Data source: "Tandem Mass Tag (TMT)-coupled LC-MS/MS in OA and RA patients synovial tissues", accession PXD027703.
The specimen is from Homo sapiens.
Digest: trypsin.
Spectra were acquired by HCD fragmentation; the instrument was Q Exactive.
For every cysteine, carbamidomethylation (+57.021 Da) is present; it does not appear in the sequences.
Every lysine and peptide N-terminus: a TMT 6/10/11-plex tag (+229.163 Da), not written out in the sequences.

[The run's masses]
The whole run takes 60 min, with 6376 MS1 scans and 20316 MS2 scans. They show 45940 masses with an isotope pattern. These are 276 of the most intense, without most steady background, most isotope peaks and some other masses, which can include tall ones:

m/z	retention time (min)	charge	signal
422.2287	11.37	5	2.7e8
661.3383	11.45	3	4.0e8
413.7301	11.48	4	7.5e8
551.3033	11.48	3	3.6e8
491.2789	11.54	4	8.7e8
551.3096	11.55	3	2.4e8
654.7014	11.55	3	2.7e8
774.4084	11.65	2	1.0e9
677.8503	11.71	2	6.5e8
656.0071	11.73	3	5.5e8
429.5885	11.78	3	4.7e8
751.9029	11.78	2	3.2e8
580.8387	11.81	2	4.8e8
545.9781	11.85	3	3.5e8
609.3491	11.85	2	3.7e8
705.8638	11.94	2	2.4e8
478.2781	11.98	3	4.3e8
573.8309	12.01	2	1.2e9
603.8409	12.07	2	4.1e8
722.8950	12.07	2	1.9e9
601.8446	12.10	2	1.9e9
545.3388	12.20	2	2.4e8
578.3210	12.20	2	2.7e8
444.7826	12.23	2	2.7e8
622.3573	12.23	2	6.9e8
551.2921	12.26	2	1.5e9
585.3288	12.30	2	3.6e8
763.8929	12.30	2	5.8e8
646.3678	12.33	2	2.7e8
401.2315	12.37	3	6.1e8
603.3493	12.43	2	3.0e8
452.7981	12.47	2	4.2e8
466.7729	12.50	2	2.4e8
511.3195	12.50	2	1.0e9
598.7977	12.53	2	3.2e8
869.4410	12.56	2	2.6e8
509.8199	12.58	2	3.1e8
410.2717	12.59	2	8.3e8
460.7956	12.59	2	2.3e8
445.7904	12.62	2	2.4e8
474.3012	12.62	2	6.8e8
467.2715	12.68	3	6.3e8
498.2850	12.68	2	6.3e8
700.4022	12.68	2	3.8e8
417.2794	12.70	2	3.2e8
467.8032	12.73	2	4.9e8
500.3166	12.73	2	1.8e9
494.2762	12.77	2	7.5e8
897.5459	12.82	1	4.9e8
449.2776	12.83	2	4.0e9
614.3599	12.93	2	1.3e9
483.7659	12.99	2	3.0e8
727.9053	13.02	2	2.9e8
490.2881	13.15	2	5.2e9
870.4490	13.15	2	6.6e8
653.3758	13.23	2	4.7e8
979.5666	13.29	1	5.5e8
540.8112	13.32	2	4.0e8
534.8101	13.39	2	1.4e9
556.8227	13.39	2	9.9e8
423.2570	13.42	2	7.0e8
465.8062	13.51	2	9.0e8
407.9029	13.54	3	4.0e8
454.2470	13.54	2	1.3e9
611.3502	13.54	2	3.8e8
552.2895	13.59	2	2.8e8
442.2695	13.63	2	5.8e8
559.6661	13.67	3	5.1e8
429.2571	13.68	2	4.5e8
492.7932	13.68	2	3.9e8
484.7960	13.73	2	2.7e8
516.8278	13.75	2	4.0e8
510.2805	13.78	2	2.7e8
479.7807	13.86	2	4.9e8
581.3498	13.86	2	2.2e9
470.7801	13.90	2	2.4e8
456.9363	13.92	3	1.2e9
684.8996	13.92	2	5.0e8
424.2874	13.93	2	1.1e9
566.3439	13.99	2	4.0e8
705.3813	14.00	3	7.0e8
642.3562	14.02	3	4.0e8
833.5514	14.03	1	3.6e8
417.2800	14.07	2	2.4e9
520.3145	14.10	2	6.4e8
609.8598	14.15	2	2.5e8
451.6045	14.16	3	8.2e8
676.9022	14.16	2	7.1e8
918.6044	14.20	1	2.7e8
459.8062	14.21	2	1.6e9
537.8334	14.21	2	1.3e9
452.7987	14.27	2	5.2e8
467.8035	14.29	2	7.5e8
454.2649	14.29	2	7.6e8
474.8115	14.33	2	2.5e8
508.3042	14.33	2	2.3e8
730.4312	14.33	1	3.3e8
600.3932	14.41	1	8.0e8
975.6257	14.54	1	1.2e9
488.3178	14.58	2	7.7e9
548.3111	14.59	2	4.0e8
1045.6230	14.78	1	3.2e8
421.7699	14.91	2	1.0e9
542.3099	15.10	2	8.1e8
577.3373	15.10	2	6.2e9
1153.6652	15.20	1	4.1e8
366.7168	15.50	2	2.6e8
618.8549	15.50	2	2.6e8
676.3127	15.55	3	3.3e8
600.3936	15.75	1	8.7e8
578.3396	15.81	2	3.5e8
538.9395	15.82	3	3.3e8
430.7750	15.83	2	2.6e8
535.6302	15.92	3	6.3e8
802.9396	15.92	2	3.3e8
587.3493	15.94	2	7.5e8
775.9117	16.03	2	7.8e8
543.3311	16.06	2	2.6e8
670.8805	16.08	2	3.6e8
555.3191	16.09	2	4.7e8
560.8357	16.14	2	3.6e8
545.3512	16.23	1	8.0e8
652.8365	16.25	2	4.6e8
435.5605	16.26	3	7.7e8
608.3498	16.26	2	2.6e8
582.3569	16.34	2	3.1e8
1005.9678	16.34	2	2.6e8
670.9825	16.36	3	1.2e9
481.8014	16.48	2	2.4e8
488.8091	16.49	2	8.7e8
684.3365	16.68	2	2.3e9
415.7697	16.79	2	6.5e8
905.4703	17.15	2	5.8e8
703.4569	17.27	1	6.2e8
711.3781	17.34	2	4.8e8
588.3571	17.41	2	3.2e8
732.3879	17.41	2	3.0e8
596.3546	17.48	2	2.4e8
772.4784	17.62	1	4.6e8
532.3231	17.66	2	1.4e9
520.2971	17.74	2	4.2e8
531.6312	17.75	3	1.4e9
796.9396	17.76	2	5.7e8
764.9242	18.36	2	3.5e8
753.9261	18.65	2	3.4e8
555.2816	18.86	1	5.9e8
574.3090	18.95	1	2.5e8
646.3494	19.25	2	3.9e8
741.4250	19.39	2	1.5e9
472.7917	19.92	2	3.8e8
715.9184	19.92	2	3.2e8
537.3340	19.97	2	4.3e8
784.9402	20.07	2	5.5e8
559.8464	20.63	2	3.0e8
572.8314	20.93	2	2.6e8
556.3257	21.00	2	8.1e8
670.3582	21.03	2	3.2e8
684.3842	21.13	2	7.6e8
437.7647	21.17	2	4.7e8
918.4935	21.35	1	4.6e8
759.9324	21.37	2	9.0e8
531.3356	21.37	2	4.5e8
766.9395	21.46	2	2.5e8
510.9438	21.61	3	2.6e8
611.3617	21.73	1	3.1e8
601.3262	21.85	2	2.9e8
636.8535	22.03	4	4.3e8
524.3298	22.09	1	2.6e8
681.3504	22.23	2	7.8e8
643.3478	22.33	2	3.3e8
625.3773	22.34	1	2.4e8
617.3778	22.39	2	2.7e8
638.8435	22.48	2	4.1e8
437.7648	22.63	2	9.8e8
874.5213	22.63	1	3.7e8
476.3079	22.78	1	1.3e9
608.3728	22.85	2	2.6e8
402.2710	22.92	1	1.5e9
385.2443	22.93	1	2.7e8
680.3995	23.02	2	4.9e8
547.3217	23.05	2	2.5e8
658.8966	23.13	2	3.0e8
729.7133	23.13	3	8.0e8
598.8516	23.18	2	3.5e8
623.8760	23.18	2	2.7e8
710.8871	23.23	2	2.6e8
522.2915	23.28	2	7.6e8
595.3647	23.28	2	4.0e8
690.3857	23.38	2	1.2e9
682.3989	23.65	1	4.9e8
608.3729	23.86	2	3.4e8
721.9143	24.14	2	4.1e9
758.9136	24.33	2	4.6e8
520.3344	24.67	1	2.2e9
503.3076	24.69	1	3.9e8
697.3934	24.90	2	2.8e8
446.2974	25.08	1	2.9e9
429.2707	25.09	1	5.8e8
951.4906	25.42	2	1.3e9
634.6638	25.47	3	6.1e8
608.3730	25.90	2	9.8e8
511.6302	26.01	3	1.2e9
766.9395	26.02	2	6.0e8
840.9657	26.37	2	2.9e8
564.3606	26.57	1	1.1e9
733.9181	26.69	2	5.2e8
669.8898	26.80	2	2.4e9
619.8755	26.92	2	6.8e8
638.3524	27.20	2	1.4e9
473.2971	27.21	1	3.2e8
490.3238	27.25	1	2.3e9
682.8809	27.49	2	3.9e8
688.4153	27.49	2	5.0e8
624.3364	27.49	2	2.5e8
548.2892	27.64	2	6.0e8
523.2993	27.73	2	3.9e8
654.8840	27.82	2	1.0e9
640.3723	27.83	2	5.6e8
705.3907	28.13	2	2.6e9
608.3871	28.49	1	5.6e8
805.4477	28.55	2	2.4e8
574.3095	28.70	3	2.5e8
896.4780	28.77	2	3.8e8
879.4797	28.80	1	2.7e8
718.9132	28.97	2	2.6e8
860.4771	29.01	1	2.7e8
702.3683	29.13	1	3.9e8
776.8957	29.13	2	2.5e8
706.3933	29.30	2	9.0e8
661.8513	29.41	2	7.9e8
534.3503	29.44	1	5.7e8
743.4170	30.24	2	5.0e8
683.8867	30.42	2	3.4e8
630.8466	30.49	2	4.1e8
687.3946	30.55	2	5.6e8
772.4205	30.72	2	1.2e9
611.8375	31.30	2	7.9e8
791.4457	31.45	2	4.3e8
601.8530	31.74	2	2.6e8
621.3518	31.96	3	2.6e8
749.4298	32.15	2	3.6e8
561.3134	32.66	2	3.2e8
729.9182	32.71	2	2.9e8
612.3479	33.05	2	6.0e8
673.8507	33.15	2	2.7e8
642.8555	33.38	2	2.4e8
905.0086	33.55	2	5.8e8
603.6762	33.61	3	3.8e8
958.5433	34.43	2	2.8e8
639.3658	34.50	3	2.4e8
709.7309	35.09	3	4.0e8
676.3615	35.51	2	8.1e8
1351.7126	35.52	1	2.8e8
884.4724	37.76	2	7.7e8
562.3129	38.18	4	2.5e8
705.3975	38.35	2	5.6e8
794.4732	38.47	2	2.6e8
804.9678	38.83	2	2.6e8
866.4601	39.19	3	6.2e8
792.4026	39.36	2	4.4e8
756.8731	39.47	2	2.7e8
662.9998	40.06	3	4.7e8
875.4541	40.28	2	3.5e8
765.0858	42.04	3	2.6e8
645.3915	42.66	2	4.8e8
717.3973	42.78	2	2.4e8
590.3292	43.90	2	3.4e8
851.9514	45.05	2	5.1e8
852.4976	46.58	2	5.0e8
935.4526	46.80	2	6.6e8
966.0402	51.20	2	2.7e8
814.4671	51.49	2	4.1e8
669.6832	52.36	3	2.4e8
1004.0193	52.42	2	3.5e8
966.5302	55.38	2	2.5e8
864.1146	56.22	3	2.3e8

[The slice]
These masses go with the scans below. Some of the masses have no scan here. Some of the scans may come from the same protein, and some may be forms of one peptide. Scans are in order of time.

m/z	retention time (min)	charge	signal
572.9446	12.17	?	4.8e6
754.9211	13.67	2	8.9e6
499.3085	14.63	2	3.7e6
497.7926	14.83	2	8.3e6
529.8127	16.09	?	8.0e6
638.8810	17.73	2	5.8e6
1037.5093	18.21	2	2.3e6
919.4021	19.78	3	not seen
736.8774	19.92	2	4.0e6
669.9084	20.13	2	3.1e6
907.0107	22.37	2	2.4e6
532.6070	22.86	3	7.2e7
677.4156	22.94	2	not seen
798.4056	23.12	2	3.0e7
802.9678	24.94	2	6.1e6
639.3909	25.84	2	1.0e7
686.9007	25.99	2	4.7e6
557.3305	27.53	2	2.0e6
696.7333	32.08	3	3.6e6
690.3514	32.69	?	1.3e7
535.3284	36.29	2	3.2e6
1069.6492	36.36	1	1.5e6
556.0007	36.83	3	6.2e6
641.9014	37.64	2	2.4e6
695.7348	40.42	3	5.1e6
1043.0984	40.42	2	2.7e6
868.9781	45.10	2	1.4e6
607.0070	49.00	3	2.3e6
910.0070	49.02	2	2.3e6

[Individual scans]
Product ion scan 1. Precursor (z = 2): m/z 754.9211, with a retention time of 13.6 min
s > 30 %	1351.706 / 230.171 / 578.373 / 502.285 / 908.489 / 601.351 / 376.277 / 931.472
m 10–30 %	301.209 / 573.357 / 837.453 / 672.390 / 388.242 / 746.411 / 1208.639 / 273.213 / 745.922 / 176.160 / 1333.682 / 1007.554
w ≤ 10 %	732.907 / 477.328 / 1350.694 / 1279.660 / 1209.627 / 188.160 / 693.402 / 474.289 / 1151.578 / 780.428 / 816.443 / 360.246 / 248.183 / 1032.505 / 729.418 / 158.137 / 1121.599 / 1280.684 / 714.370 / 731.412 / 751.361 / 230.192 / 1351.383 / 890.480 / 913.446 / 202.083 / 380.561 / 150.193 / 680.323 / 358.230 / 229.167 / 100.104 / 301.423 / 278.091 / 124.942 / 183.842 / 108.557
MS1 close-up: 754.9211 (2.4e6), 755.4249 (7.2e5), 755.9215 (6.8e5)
Best hit: ASNVAGSDTTK - near certain
Peak identities:
230.17: intact tag
578.37: y3
502.29: b3
908.49: y7
601.35: b4
376.28: y1
931.47: b8
301.21: b1
573.36: a4
837.45: y6
672.39: b5
388.24: b2
746.41: precursor-17(2+)
1208.64: y10
273.21: a1
745.92: precursor-18(2+)
1007.55: y8
477.33: y2
693.40: y4
474.29: a3
780.43: y5
816.44: b7
360.25: a2
1032.51: b9
729.42: b6
1121.60: y9
890.48: y7-18
913.45: b8-18
202.08: SN internal

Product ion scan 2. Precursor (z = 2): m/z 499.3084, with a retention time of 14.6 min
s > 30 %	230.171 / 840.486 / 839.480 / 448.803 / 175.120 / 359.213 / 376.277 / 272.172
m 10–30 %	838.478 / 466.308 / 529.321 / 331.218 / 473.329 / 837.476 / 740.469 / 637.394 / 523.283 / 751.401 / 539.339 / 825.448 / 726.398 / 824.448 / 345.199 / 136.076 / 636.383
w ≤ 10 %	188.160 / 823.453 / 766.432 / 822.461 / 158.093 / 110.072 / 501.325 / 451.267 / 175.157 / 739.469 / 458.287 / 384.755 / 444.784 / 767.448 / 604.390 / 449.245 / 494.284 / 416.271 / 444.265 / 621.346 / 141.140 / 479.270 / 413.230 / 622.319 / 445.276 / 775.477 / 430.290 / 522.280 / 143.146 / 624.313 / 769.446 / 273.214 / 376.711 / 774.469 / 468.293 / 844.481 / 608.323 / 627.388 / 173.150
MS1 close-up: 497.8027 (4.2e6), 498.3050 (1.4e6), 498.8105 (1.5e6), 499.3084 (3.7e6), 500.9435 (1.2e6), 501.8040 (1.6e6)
Best hit: EVAPPVR picked at isotope +1 - very likely
Peak identities:
230.17: intact tag
175.12: y1
359.21: b1
529.32: b3
331.22: a1
539.34: y5
158.09: y1-17
501.33: a3
451.27: y4-17
458.29: b2
430.29: a2
468.29: y4

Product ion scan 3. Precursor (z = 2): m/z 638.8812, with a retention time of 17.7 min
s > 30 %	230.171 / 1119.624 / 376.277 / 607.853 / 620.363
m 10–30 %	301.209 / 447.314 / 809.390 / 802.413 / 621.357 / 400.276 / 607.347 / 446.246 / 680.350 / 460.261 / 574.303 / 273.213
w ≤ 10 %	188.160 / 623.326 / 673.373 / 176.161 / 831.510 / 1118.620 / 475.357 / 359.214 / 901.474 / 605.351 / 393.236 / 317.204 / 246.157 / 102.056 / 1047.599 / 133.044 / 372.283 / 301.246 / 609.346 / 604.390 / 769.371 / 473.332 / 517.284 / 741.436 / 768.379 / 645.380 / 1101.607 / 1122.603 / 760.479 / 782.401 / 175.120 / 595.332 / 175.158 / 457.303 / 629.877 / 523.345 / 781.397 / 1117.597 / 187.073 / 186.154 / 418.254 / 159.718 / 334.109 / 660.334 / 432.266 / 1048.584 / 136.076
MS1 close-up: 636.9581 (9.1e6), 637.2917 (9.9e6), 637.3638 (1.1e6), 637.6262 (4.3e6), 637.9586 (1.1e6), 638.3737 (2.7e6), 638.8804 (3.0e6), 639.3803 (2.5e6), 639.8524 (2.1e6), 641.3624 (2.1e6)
Best hit: SEAGVEVK - near certain
Peak identities:
230.17: intact tag
376.28: y1
802.41: b6
446.25: b2
574.30: b4
673.37: b5
831.51: y6
901.47: b7
317.20: b1
102.06: Imm-E
604.39: y3
517.28: b3
645.38: a5
760.48: y5
629.88: precursor-18(2+)
418.25: a2

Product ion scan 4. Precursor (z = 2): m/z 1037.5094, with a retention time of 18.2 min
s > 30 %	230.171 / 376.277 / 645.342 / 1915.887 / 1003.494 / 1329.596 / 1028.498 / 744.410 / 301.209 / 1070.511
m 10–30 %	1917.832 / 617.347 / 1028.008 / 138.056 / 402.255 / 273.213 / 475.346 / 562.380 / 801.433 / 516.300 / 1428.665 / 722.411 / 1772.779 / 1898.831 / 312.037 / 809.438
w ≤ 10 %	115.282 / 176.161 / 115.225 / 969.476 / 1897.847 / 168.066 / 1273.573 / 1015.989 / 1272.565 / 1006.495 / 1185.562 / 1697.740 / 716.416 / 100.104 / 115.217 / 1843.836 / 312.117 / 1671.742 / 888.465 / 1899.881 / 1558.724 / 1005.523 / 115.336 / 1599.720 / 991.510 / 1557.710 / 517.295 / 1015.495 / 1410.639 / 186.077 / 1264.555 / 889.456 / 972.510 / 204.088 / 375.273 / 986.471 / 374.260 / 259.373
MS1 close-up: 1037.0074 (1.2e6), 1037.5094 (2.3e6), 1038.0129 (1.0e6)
Best hit: ATNEVGSDTCSCSVK picked at isotope +1 - near certain
Peak identities:
230.17: intact tag
376.28: y1
645.34: b4
1003.49: b8
1329.60: y10
1028.50: precursor-17(2+)
744.41: b5
301.21: b1
1070.51: y7
617.35: a4
1028.01: precursor-18(2+)
402.26: b2
273.21: a1
475.35: y2
562.38: y3
801.43: b6
516.30: b3
1428.67: y11
722.41: y4
1772.78: y14
809.44: y5
969.48: y6
1273.57: y9 M+1
1272.57: y9
1185.56: y8
1697.74: b14
716.42: a5
1671.74: y13
888.47: b7
1558.72: y12 M+1
1557.71: y12
1410.64: y11-18
1264.56: b10
986.47: b8-17
374.26: a2

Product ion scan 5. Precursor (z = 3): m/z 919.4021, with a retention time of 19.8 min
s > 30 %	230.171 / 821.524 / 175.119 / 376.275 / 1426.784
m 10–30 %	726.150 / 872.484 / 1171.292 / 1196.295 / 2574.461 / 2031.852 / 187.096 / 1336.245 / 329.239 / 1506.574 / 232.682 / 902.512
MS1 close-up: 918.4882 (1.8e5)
Best hit: unassigned

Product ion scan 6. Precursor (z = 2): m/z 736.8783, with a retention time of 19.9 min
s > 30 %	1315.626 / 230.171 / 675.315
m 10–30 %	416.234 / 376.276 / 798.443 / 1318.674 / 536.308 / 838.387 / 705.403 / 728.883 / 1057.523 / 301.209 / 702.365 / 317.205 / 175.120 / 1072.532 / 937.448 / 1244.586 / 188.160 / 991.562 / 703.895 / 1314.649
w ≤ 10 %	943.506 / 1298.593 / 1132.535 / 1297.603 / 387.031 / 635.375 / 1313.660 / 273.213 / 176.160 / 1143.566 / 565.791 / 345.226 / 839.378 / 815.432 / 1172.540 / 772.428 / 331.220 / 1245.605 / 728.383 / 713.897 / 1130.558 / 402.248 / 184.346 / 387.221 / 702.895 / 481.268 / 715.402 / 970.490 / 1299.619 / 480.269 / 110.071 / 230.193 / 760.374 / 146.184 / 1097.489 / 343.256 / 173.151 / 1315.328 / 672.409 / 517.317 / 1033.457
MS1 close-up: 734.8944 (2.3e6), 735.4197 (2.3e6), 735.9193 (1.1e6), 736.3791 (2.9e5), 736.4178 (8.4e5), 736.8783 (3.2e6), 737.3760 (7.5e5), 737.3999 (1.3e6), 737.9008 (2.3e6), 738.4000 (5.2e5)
Best hit: ADSGDYVCK - near certain
Peak identities:
230.17: intact tag
675.32: b5
416.23: b2
376.28: y1
798.44: y4
536.31: y2
838.39: b6
1057.52: y7
301.21: b1
937.45: b7
635.38: y3
273.21: a1
1172.54: y8
970.49: y6
1097.49: b8

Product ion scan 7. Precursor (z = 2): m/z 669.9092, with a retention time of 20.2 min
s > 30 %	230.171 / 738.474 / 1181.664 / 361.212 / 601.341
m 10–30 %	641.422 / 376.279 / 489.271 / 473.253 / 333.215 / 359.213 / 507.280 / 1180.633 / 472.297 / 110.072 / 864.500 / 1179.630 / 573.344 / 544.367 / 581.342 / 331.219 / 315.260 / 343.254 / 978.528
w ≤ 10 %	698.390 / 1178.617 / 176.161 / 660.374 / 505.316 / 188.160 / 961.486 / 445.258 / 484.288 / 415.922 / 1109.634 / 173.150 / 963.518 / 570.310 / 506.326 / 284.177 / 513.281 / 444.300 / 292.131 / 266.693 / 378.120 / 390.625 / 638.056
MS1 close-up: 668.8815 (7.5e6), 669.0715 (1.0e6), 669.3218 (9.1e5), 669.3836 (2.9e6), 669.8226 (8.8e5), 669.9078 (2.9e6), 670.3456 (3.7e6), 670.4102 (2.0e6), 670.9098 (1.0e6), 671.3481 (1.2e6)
Best hit: IEEPPPAK - near certain
Peak identities:
230.17: intact tag
738.47: y5
601.34: b3
641.42: y4
376.28: y1
472.30: b2
573.34: a3
544.37: y3
315.26: a1
343.25: b1
698.39: b4
444.30: a2

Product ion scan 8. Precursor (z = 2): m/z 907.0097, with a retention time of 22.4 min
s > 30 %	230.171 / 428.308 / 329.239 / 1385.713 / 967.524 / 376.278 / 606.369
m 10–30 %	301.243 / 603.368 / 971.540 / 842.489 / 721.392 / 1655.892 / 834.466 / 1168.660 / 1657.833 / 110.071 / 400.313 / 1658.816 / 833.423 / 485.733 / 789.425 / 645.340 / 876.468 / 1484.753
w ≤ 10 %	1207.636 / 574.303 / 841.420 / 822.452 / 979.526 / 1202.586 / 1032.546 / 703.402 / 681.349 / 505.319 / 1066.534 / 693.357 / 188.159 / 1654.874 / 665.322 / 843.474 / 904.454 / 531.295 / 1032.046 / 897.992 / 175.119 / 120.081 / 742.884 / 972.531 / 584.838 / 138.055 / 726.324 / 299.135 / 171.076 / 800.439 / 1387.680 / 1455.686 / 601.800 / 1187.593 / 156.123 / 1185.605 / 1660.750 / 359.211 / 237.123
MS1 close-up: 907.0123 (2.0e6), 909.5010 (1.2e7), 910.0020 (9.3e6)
Best hit: VVPTTDHIDTEK - near certain
Peak identities:
230.17: intact tag
428.31: b2
329.24: b1
1385.71: y10
376.28: y1
606.37: y3
301.24: a1
971.54: y6
842.49: b6
721.39: y4
834.47: y5
110.07: Imm-H
400.31: a2
1484.75: y11
1207.64: b9
979.53: b7
505.32: y2
693.36: y10(2+)
665.32: PTTDHI internal
897.99: precursor-18(2+)
742.88: y11(2+)
1187.59: y8

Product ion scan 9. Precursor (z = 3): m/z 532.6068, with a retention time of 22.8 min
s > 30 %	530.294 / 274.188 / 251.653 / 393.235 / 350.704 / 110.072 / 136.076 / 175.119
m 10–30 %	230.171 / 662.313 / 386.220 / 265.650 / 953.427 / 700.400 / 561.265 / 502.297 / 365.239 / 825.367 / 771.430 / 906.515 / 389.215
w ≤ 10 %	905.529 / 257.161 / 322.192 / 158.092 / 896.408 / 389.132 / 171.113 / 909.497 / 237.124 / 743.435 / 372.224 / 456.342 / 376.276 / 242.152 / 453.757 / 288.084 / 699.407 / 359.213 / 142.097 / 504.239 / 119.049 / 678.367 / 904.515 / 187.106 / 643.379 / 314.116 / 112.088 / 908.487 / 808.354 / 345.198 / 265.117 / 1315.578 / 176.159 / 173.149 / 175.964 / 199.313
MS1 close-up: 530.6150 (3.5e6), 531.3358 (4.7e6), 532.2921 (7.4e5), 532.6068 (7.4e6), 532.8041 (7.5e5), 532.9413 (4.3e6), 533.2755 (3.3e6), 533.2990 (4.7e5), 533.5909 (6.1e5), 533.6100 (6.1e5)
Best hit: YHLGAYTGDDVR - near certain
Peak identities:
530.29: b2
274.19: y2
393.24: b1
350.70: b4(2+)
110.07: Imm-H
136.08: Imm-Y
175.12: y1
230.17: intact tag
662.31: y6
386.22: b5(2+)
265.65: b2(2+)
953.43: y9
700.40: b4
561.27: y5
502.30: a2
365.24: a1
825.37: y7
771.43: b5
389.22: y3
257.16: y2-17
322.19: b3(2+)
158.09: y1-17
896.41: y8
389.13: TGDD internal
171.11: LG internal
237.12: YT-28 internal
242.15: LGA internal
288.08: GDD internal
504.24: y4
643.38: b3
112.09: Imm-R-17
808.35: y7-17
265.12: YT internal

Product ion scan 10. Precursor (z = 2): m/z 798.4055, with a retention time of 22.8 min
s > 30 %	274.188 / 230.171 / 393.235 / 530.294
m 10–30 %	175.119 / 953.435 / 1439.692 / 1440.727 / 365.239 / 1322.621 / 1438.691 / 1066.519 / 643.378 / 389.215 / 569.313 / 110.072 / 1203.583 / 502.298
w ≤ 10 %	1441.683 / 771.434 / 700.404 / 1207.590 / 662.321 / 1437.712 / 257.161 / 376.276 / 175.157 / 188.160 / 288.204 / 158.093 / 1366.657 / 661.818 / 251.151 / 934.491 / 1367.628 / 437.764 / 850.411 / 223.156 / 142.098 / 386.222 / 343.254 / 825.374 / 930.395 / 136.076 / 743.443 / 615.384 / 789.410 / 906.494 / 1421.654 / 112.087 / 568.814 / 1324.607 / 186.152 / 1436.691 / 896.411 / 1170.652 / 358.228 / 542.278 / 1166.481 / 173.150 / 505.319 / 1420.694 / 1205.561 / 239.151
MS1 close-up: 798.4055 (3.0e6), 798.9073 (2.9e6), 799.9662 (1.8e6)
The same neutral mass as scan 9, in a different charge state and at about the same time. Recurring here: that scan's b5, y1, y2, y3, y6, y7, y8 and y9.
Best hit: YHLGAYTGDDVR - near certain
Peak identities:
274.19: y2
230.17: intact tag
393.24: b1
530.29: b2
175.12: y1
953.44: y9
365.24: a1
1322.62: b10
1066.52: y10
643.38: b3
389.22: y3
110.07: Imm-H
1203.58: y11
502.30: a2
771.43: b5
700.40: b4
1207.59: b9
662.32: y6
257.16: y2-17
158.09: y1-17
661.82: b10(2+)
251.15: HL internal
934.49: b6
223.16: HL-28 internal
825.37: y7
136.08: Imm-Y
743.44: a5
615.38: a3
789.41: precursor-18(2+)
112.09: Imm-R-17
896.41: y8

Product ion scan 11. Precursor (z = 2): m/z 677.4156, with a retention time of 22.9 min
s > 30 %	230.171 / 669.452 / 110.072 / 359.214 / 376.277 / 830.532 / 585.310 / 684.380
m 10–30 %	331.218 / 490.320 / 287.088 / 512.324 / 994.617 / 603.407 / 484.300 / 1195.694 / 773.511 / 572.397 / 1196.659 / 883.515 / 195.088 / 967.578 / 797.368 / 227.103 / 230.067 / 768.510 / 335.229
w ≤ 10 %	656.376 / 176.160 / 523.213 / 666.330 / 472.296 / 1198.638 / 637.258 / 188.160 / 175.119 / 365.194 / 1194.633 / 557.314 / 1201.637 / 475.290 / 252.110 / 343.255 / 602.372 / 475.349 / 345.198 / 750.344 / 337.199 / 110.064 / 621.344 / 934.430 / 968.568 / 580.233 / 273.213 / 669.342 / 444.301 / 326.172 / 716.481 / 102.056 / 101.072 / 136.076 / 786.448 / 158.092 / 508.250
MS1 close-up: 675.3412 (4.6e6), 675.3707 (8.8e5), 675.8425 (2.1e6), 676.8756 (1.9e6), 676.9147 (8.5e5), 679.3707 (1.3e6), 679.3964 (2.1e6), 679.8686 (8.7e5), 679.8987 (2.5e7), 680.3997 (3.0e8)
Best hit: EPEVPPVK picked at isotope +1 - near certain
Peak identities:
230.17: intact tag
669.45: y4
359.21: b1
376.28: y1
585.31: b3
684.38: b4
331.22: a1
994.62: y7
572.40: y3
335.23: y4(2+)
557.31: a3
475.35: y2
326.17: PEV internal
102.06: Imm-E

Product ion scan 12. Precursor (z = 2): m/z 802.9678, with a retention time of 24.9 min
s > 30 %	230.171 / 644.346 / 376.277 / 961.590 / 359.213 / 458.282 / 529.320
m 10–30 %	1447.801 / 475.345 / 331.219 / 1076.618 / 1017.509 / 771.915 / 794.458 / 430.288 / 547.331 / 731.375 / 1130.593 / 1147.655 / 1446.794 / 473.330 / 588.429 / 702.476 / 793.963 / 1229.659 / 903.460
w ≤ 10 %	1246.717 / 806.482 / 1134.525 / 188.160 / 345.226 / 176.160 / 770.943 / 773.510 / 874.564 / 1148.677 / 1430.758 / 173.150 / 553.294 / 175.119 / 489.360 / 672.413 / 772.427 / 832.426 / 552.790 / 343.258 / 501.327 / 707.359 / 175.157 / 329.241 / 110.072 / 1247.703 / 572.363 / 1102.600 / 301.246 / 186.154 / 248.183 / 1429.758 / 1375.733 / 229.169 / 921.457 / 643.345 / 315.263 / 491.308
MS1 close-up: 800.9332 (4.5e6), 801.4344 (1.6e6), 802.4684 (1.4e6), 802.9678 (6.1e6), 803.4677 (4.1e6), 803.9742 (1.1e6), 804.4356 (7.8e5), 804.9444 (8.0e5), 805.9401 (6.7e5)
Best hit: EVAN(+0.98)STANLVK - near certain
Peak identities:
230.17: intact tag
644.35: b4
376.28: y1
961.59: y7
359.21: b1
458.28: b2
529.32: b3
475.35: y2
331.22: a1
1076.62: y8
1017.51: b8
794.46: precursor-17(2+)
430.29: a2
731.38: b5
1130.59: b9
1147.66: y9
588.43: y3
702.48: y4
793.96: precursor-18(2+)
1229.66: b10
903.46: b7
1246.72: y10
773.51: y5
874.56: y6
832.43: b6
501.33: a3
1102.60: a9

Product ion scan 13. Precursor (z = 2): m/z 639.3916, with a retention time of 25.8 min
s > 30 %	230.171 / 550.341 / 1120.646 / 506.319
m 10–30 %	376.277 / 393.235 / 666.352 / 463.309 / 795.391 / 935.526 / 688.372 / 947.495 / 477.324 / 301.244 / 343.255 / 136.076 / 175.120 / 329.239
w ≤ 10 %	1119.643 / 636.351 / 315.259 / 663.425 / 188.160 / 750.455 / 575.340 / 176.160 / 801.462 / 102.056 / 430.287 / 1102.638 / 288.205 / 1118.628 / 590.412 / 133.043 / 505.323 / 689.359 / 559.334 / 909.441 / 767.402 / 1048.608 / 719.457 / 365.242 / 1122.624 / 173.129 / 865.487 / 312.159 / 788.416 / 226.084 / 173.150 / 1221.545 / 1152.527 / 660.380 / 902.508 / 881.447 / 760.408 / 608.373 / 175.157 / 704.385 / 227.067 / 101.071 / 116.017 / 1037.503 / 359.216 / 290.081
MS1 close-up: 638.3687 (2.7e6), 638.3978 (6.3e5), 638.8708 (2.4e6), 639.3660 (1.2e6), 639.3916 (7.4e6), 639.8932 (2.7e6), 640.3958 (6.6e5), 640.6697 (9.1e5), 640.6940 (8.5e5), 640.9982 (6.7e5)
Best hit: ISEEITK - very likely
Peak identities:
230.17: intact tag
376.28: y1
935.53: y6
688.37: b4
477.32: y2
343.26: b1
315.26: a1
801.46: b5
102.06: Imm-E
430.29: b2
590.41: y3
559.33: b3
719.46: y4
660.38: a4
902.51: b6

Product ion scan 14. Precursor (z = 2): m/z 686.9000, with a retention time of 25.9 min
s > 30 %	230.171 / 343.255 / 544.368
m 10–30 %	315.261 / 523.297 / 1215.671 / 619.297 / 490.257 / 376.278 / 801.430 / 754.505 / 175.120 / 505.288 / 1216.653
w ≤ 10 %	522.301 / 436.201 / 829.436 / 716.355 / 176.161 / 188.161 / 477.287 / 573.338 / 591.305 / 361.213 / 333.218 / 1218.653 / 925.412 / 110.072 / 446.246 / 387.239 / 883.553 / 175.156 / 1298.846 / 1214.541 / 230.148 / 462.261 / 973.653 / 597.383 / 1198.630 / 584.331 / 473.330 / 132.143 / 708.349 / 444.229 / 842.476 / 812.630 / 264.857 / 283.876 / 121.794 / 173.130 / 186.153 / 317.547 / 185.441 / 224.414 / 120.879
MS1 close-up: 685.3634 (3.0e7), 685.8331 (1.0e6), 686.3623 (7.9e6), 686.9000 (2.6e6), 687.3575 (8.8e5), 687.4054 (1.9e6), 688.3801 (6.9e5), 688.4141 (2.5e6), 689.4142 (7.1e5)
Best hit: MEEPLPAK - near certain
Peak identities:
230.17: intact tag
544.37: y3
619.30: b3
490.26: b2
376.28: y1
754.51: y5
829.44: b5
716.36: b4
591.31: a3
361.21: b1
333.22: a1
883.55: y6
462.26: a2

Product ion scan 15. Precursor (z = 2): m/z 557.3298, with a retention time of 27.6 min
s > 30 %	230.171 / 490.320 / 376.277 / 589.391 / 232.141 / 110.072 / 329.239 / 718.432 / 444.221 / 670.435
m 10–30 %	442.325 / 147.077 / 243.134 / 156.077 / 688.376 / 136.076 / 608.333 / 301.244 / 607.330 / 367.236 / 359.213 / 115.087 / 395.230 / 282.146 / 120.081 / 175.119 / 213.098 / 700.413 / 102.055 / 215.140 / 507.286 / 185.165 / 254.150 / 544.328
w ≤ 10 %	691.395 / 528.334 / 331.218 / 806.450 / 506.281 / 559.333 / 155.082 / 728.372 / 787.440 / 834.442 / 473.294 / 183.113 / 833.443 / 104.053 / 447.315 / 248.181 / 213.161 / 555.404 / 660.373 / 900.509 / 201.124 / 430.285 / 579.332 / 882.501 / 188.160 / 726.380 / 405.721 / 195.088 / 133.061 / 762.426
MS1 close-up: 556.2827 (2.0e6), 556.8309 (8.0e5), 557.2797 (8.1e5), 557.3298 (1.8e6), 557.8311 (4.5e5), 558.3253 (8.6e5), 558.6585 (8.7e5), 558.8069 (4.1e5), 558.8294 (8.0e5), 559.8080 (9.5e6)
Best hit: VLLDPDGR - near certain
Peak identities:
230.17: intact tag
232.14: y2
329.24: b1
444.22: y4
670.44: b4
442.33: b2
301.24: a1
175.12: y1
555.40: b3

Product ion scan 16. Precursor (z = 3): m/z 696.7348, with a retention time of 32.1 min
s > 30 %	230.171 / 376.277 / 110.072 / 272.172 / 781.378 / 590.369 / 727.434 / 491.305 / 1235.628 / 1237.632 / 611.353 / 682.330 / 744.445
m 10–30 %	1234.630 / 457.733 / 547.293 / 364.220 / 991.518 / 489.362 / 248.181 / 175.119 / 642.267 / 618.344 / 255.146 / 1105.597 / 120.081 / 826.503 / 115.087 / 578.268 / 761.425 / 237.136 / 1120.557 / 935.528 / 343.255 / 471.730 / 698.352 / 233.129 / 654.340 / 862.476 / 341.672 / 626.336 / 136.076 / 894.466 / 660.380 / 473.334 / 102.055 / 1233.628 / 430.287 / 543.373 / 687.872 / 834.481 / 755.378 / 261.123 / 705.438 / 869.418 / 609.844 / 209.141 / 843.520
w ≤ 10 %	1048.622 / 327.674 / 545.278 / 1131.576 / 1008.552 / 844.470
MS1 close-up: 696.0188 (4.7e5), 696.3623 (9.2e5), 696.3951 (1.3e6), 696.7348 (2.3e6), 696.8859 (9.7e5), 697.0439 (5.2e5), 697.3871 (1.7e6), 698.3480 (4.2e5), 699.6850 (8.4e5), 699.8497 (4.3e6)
Best hit: TTDLTTERLVHVDK picked at isotope +2 - near certain
Peak identities:
230.17: intact tag
376.28: y1
110.07: Imm-H
590.37: y3
727.43: y4
491.31: y2
547.29: b3
364.22: y4(2+)
991.52: b7
826.50: y5
761.43: b5
862.48: b6
660.38: b4
102.06: Imm-E
834.48: a6
844.47: b6-18

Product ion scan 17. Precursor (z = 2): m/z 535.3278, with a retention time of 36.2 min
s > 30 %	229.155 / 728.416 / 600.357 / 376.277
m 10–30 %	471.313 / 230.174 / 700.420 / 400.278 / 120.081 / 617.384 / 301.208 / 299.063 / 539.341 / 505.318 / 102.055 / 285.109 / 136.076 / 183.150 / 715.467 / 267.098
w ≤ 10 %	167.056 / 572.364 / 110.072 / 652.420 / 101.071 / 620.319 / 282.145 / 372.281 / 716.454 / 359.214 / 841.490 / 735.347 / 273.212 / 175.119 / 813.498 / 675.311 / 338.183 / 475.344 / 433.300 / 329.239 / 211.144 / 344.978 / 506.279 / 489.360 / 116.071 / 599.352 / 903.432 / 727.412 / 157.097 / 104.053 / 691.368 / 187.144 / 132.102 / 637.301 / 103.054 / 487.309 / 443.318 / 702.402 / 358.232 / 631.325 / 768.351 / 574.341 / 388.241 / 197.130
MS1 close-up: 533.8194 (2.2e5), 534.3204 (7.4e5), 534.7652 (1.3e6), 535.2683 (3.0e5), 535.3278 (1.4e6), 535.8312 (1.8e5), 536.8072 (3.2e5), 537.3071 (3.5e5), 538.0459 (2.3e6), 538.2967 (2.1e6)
Best hit: AVAEQIPL - near certain
Peak identities:
229.16: y2
728.42: b5
600.36: b4
471.31: b3
700.42: a5
400.28: b2
301.21: b1
102.06: Imm-E
572.36: a4
101.07: Imm-Q
372.28: a2
841.49: b6
273.21: a1
211.14: y2-18
132.10: y1
443.32: a3

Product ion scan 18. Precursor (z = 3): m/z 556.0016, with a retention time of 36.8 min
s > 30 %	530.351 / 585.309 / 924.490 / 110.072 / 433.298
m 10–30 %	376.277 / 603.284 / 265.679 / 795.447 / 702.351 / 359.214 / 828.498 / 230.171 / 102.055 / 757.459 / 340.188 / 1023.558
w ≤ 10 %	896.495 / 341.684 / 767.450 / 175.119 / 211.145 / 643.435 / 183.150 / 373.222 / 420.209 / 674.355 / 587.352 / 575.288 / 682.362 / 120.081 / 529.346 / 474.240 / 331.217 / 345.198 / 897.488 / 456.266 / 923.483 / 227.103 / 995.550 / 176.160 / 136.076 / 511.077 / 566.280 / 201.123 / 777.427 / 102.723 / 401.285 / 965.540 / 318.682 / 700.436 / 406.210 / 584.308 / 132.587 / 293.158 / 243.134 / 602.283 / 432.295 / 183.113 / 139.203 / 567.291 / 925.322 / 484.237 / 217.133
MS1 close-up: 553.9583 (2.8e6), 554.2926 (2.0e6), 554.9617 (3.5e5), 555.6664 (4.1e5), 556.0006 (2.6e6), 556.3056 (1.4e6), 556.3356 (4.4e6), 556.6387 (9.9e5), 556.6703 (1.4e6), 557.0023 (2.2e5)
Best hit: EPEPLEVLPGK - near certain
Peak identities:
530.35: y3
585.31: b3
924.49: b6
433.30: y2
376.28: y1
265.68: y3(2+)
795.45: b5
359.21: b1
230.17: intact tag
102.06: Imm-E
340.19: EPL internal
1023.56: b7
896.50: a6
767.45: a5
211.15: PL internal
643.44: y4
183.15: PL-28 internal
682.36: b4
331.22: a1
456.27: b2
227.10: PE internal
566.28: PEPLE internal
243.13: LE internal
Probably mixed in: DEEVHAGLGELLR [z=3] - y1 175.12, y3 401.29, b2 474.24, y5 587.35, b3 603.28, y6 700.44, b4 702.35, y7 757.46, y8 828.50

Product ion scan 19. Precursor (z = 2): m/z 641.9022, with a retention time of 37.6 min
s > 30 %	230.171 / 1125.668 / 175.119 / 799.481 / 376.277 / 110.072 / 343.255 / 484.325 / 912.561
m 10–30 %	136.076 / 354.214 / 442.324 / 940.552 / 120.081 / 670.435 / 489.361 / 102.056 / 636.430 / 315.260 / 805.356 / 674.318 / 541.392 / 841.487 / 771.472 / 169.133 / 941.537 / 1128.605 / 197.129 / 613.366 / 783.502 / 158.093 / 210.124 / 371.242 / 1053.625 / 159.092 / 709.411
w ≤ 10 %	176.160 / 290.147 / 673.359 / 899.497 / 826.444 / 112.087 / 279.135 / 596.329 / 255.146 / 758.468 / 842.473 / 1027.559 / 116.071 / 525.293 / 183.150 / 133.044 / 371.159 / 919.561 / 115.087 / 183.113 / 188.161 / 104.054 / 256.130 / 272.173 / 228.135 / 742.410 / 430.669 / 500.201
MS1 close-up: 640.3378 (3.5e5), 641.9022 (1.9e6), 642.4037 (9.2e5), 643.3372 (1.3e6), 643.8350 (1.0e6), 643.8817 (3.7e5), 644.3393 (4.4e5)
Best hit: LVVEELPVR - near certain
Peak identities:
230.17: intact tag
175.12: y1
799.48: b5
343.26: b1
484.33: y4
912.56: b6
354.21: y3-17
442.32: b2
940.55: y8
670.44: b4
102.06: Imm-E
315.26: a1
541.39: b3
841.49: y7
613.37: y5
158.09: y1-17
371.24: y3
112.09: Imm-R-17
742.41: y6

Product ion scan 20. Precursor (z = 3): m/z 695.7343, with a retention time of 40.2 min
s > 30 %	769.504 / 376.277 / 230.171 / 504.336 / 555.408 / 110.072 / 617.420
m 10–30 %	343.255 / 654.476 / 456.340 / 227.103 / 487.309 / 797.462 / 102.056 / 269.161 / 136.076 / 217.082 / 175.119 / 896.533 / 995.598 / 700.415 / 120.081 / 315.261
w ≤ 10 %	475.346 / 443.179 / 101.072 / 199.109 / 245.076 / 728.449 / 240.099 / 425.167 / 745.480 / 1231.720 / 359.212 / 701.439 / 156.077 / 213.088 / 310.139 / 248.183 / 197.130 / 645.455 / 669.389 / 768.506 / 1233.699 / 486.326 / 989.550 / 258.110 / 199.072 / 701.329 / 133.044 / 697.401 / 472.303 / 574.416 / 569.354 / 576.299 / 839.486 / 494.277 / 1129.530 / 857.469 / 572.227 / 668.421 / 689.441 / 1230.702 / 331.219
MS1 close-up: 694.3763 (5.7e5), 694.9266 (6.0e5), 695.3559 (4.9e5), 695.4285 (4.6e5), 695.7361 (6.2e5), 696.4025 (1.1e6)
Best hit: LLVVDPETDEQLQK - near certain
Peak identities:
769.50: b5
376.28: y1
230.17: intact tag
504.34: y2
555.41: b3
617.42: y3
343.26: b1
654.48: b4
456.34: b2
227.10: PE internal
487.31: y2-17
102.06: Imm-E
217.08: TD internal
995.60: b7
315.26: a1
443.18: DPET internal
101.07: Imm-Q
199.11: PE-28 internal
245.08: DE internal
728.45: y4-17
240.10: EQ-18 internal
745.48: y4
213.09: DP internal
486.33: y2-18
989.55: y6
258.11: EQ internal
199.07: TD-18 internal

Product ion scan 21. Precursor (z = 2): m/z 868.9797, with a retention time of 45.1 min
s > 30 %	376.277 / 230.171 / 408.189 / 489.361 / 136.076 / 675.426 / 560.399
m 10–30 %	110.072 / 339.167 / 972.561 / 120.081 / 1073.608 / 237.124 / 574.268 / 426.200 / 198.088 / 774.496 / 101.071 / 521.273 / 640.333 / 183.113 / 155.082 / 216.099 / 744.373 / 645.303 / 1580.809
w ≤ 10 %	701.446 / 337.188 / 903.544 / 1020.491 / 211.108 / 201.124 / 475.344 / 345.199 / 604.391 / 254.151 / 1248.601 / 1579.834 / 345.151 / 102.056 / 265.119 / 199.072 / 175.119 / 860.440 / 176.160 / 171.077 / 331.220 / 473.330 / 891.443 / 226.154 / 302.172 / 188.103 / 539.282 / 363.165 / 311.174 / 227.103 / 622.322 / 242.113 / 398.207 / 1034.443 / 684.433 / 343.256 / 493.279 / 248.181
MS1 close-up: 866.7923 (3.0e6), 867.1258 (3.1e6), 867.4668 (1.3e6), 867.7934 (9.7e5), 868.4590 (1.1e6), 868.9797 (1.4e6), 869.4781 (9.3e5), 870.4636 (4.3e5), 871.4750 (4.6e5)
Best hit: DNDAVFEIDIK - near certain
Peak identities:
376.28: y1
230.17: intact tag
489.36: y2
120.08: Imm-F
574.27: b3
744.37: b5
645.30: b4
1020.49: b7
345.20: b1
604.39: y3
1248.60: b9
102.06: Imm-E
891.44: b6

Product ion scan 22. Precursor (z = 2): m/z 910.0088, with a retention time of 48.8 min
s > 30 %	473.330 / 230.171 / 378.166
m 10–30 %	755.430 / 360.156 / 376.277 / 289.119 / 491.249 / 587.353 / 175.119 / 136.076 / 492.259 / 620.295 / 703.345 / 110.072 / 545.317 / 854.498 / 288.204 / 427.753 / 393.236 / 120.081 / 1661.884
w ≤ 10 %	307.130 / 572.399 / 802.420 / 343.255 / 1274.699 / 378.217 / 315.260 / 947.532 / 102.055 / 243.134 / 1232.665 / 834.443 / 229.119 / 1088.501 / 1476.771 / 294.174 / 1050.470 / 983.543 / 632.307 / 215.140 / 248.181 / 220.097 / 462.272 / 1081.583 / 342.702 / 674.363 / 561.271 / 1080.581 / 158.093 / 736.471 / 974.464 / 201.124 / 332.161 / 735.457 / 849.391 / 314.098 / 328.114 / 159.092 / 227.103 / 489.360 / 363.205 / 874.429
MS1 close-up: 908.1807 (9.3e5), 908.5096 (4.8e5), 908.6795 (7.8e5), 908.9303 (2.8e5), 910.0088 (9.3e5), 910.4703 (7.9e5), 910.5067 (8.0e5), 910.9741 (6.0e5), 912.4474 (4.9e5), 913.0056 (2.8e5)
Best hit: LSDTSTLIGDAVELR - near certain
Peak identities:
230.17: intact tag
587.35: y5
175.12: y1
545.32: b3
288.20: y2
343.26: b1
1274.70: y12
315.26: a1
947.53: b7
102.06: Imm-E
1232.67: b10
834.44: b6
1476.77: y14
158.09: y1-17

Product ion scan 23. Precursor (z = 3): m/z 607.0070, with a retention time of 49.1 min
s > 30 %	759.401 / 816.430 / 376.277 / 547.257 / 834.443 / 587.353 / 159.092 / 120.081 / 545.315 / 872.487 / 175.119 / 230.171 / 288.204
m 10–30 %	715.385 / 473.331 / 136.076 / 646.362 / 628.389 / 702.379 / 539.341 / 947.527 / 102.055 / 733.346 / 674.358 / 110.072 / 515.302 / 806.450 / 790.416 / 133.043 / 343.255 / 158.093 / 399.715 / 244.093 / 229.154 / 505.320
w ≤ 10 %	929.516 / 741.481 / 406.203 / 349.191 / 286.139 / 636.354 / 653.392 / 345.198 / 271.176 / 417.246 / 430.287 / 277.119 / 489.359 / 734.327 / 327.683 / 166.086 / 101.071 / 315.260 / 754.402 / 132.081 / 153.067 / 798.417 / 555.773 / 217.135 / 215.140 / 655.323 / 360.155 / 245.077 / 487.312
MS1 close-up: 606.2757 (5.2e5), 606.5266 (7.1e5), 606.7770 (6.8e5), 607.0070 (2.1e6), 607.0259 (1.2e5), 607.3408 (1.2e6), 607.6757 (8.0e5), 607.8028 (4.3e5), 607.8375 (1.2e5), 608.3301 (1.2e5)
Same neutral mass as scan 22, in a different charge state and at about the same time. Recurring here: that scan's b1, b3, b6, b7, y1, y2 and y5.
Best hit: LSDTSTLIGDAVELR - near certain
Peak identities:
759.40: y7
816.43: b6-18
834.44: b6
587.35: y5
545.32: b3
872.49: y8
175.12: y1
230.17: intact tag
288.20: y2
715.39: b5-18
646.36: b4
702.38: y6
947.53: b7
102.06: Imm-E
806.45: a6
343.26: b1
158.09: y1-17
244.09: GDA internal
929.52: b7-18
286.14: IGD internal
271.18: y2-17
417.25: y3
430.29: b2
315.26: a1
215.14: TL internal

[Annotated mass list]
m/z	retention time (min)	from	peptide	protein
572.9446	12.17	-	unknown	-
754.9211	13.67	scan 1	ASNVAGSDTTK	TTN
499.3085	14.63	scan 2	EVAPPVR picked at isotope +1	TTN
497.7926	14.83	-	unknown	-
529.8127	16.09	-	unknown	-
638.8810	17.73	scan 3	SEAGVEVK	TTN
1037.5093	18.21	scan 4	ATNEVGSDTCSCSVK picked at isotope +1	TTN
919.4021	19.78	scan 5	unknown	-
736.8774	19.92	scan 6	ADSGDYVCK	TTN
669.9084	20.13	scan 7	IEEPPPAK	TTN
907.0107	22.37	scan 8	VVPTTDHIDTEK	TIPRL
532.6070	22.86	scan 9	YHLGAYTGDDVR	TPSB2 (or a close relative)
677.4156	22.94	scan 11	EPEVPPVK picked at isotope +1	a variant or close relative of TTN
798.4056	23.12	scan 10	YHLGAYTGDDVR	TPSB2 (or a close relative)
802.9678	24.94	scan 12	EVAN(+0.98)STANLVK	TLN1 (or a close relative)
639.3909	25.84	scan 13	ISEEITK	TTN (or a close relative)
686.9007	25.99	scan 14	MEEPLPAK	TTN
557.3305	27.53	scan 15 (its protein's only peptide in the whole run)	VLLDPDGR	SBF2 (rests on one peptide)
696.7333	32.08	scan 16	TTDLTTERLVHVDK picked at isotope +2	TTN
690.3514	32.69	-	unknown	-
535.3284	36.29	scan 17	AVAEQIPL	TLN1
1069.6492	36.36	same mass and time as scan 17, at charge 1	AVAEQIPL	TLN1
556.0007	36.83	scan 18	EPEPLEVLPGK	TTN
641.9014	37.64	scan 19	LVVEELPVR	TTN
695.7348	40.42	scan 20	LLVVDPETDEQLQK	NHERF1
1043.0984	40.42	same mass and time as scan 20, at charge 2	LLVVDPETDEQLQK	NHERF1
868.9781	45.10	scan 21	DNDAVFEIDIK	TTN
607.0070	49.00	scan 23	LSDTSTLIGDAVELR	TTN
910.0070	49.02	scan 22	LSDTSTLIGDAVELR	TTN

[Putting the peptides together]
- Scans 1, 2, 3, 4, 6, 7, 11, 13, 14, 16, 18, 19, 21, 22 and 23: 14 peptides of Titin (TTN, Q8WZ42) or of its close relatives.
- Scans 12 and 17: 2 peptides of Talin-1 (TLN1, Q9Y490). These scans cover residues 958-965 and 1531-1541 of its 2541 residues. 1 of the peptides could also come from a close relative.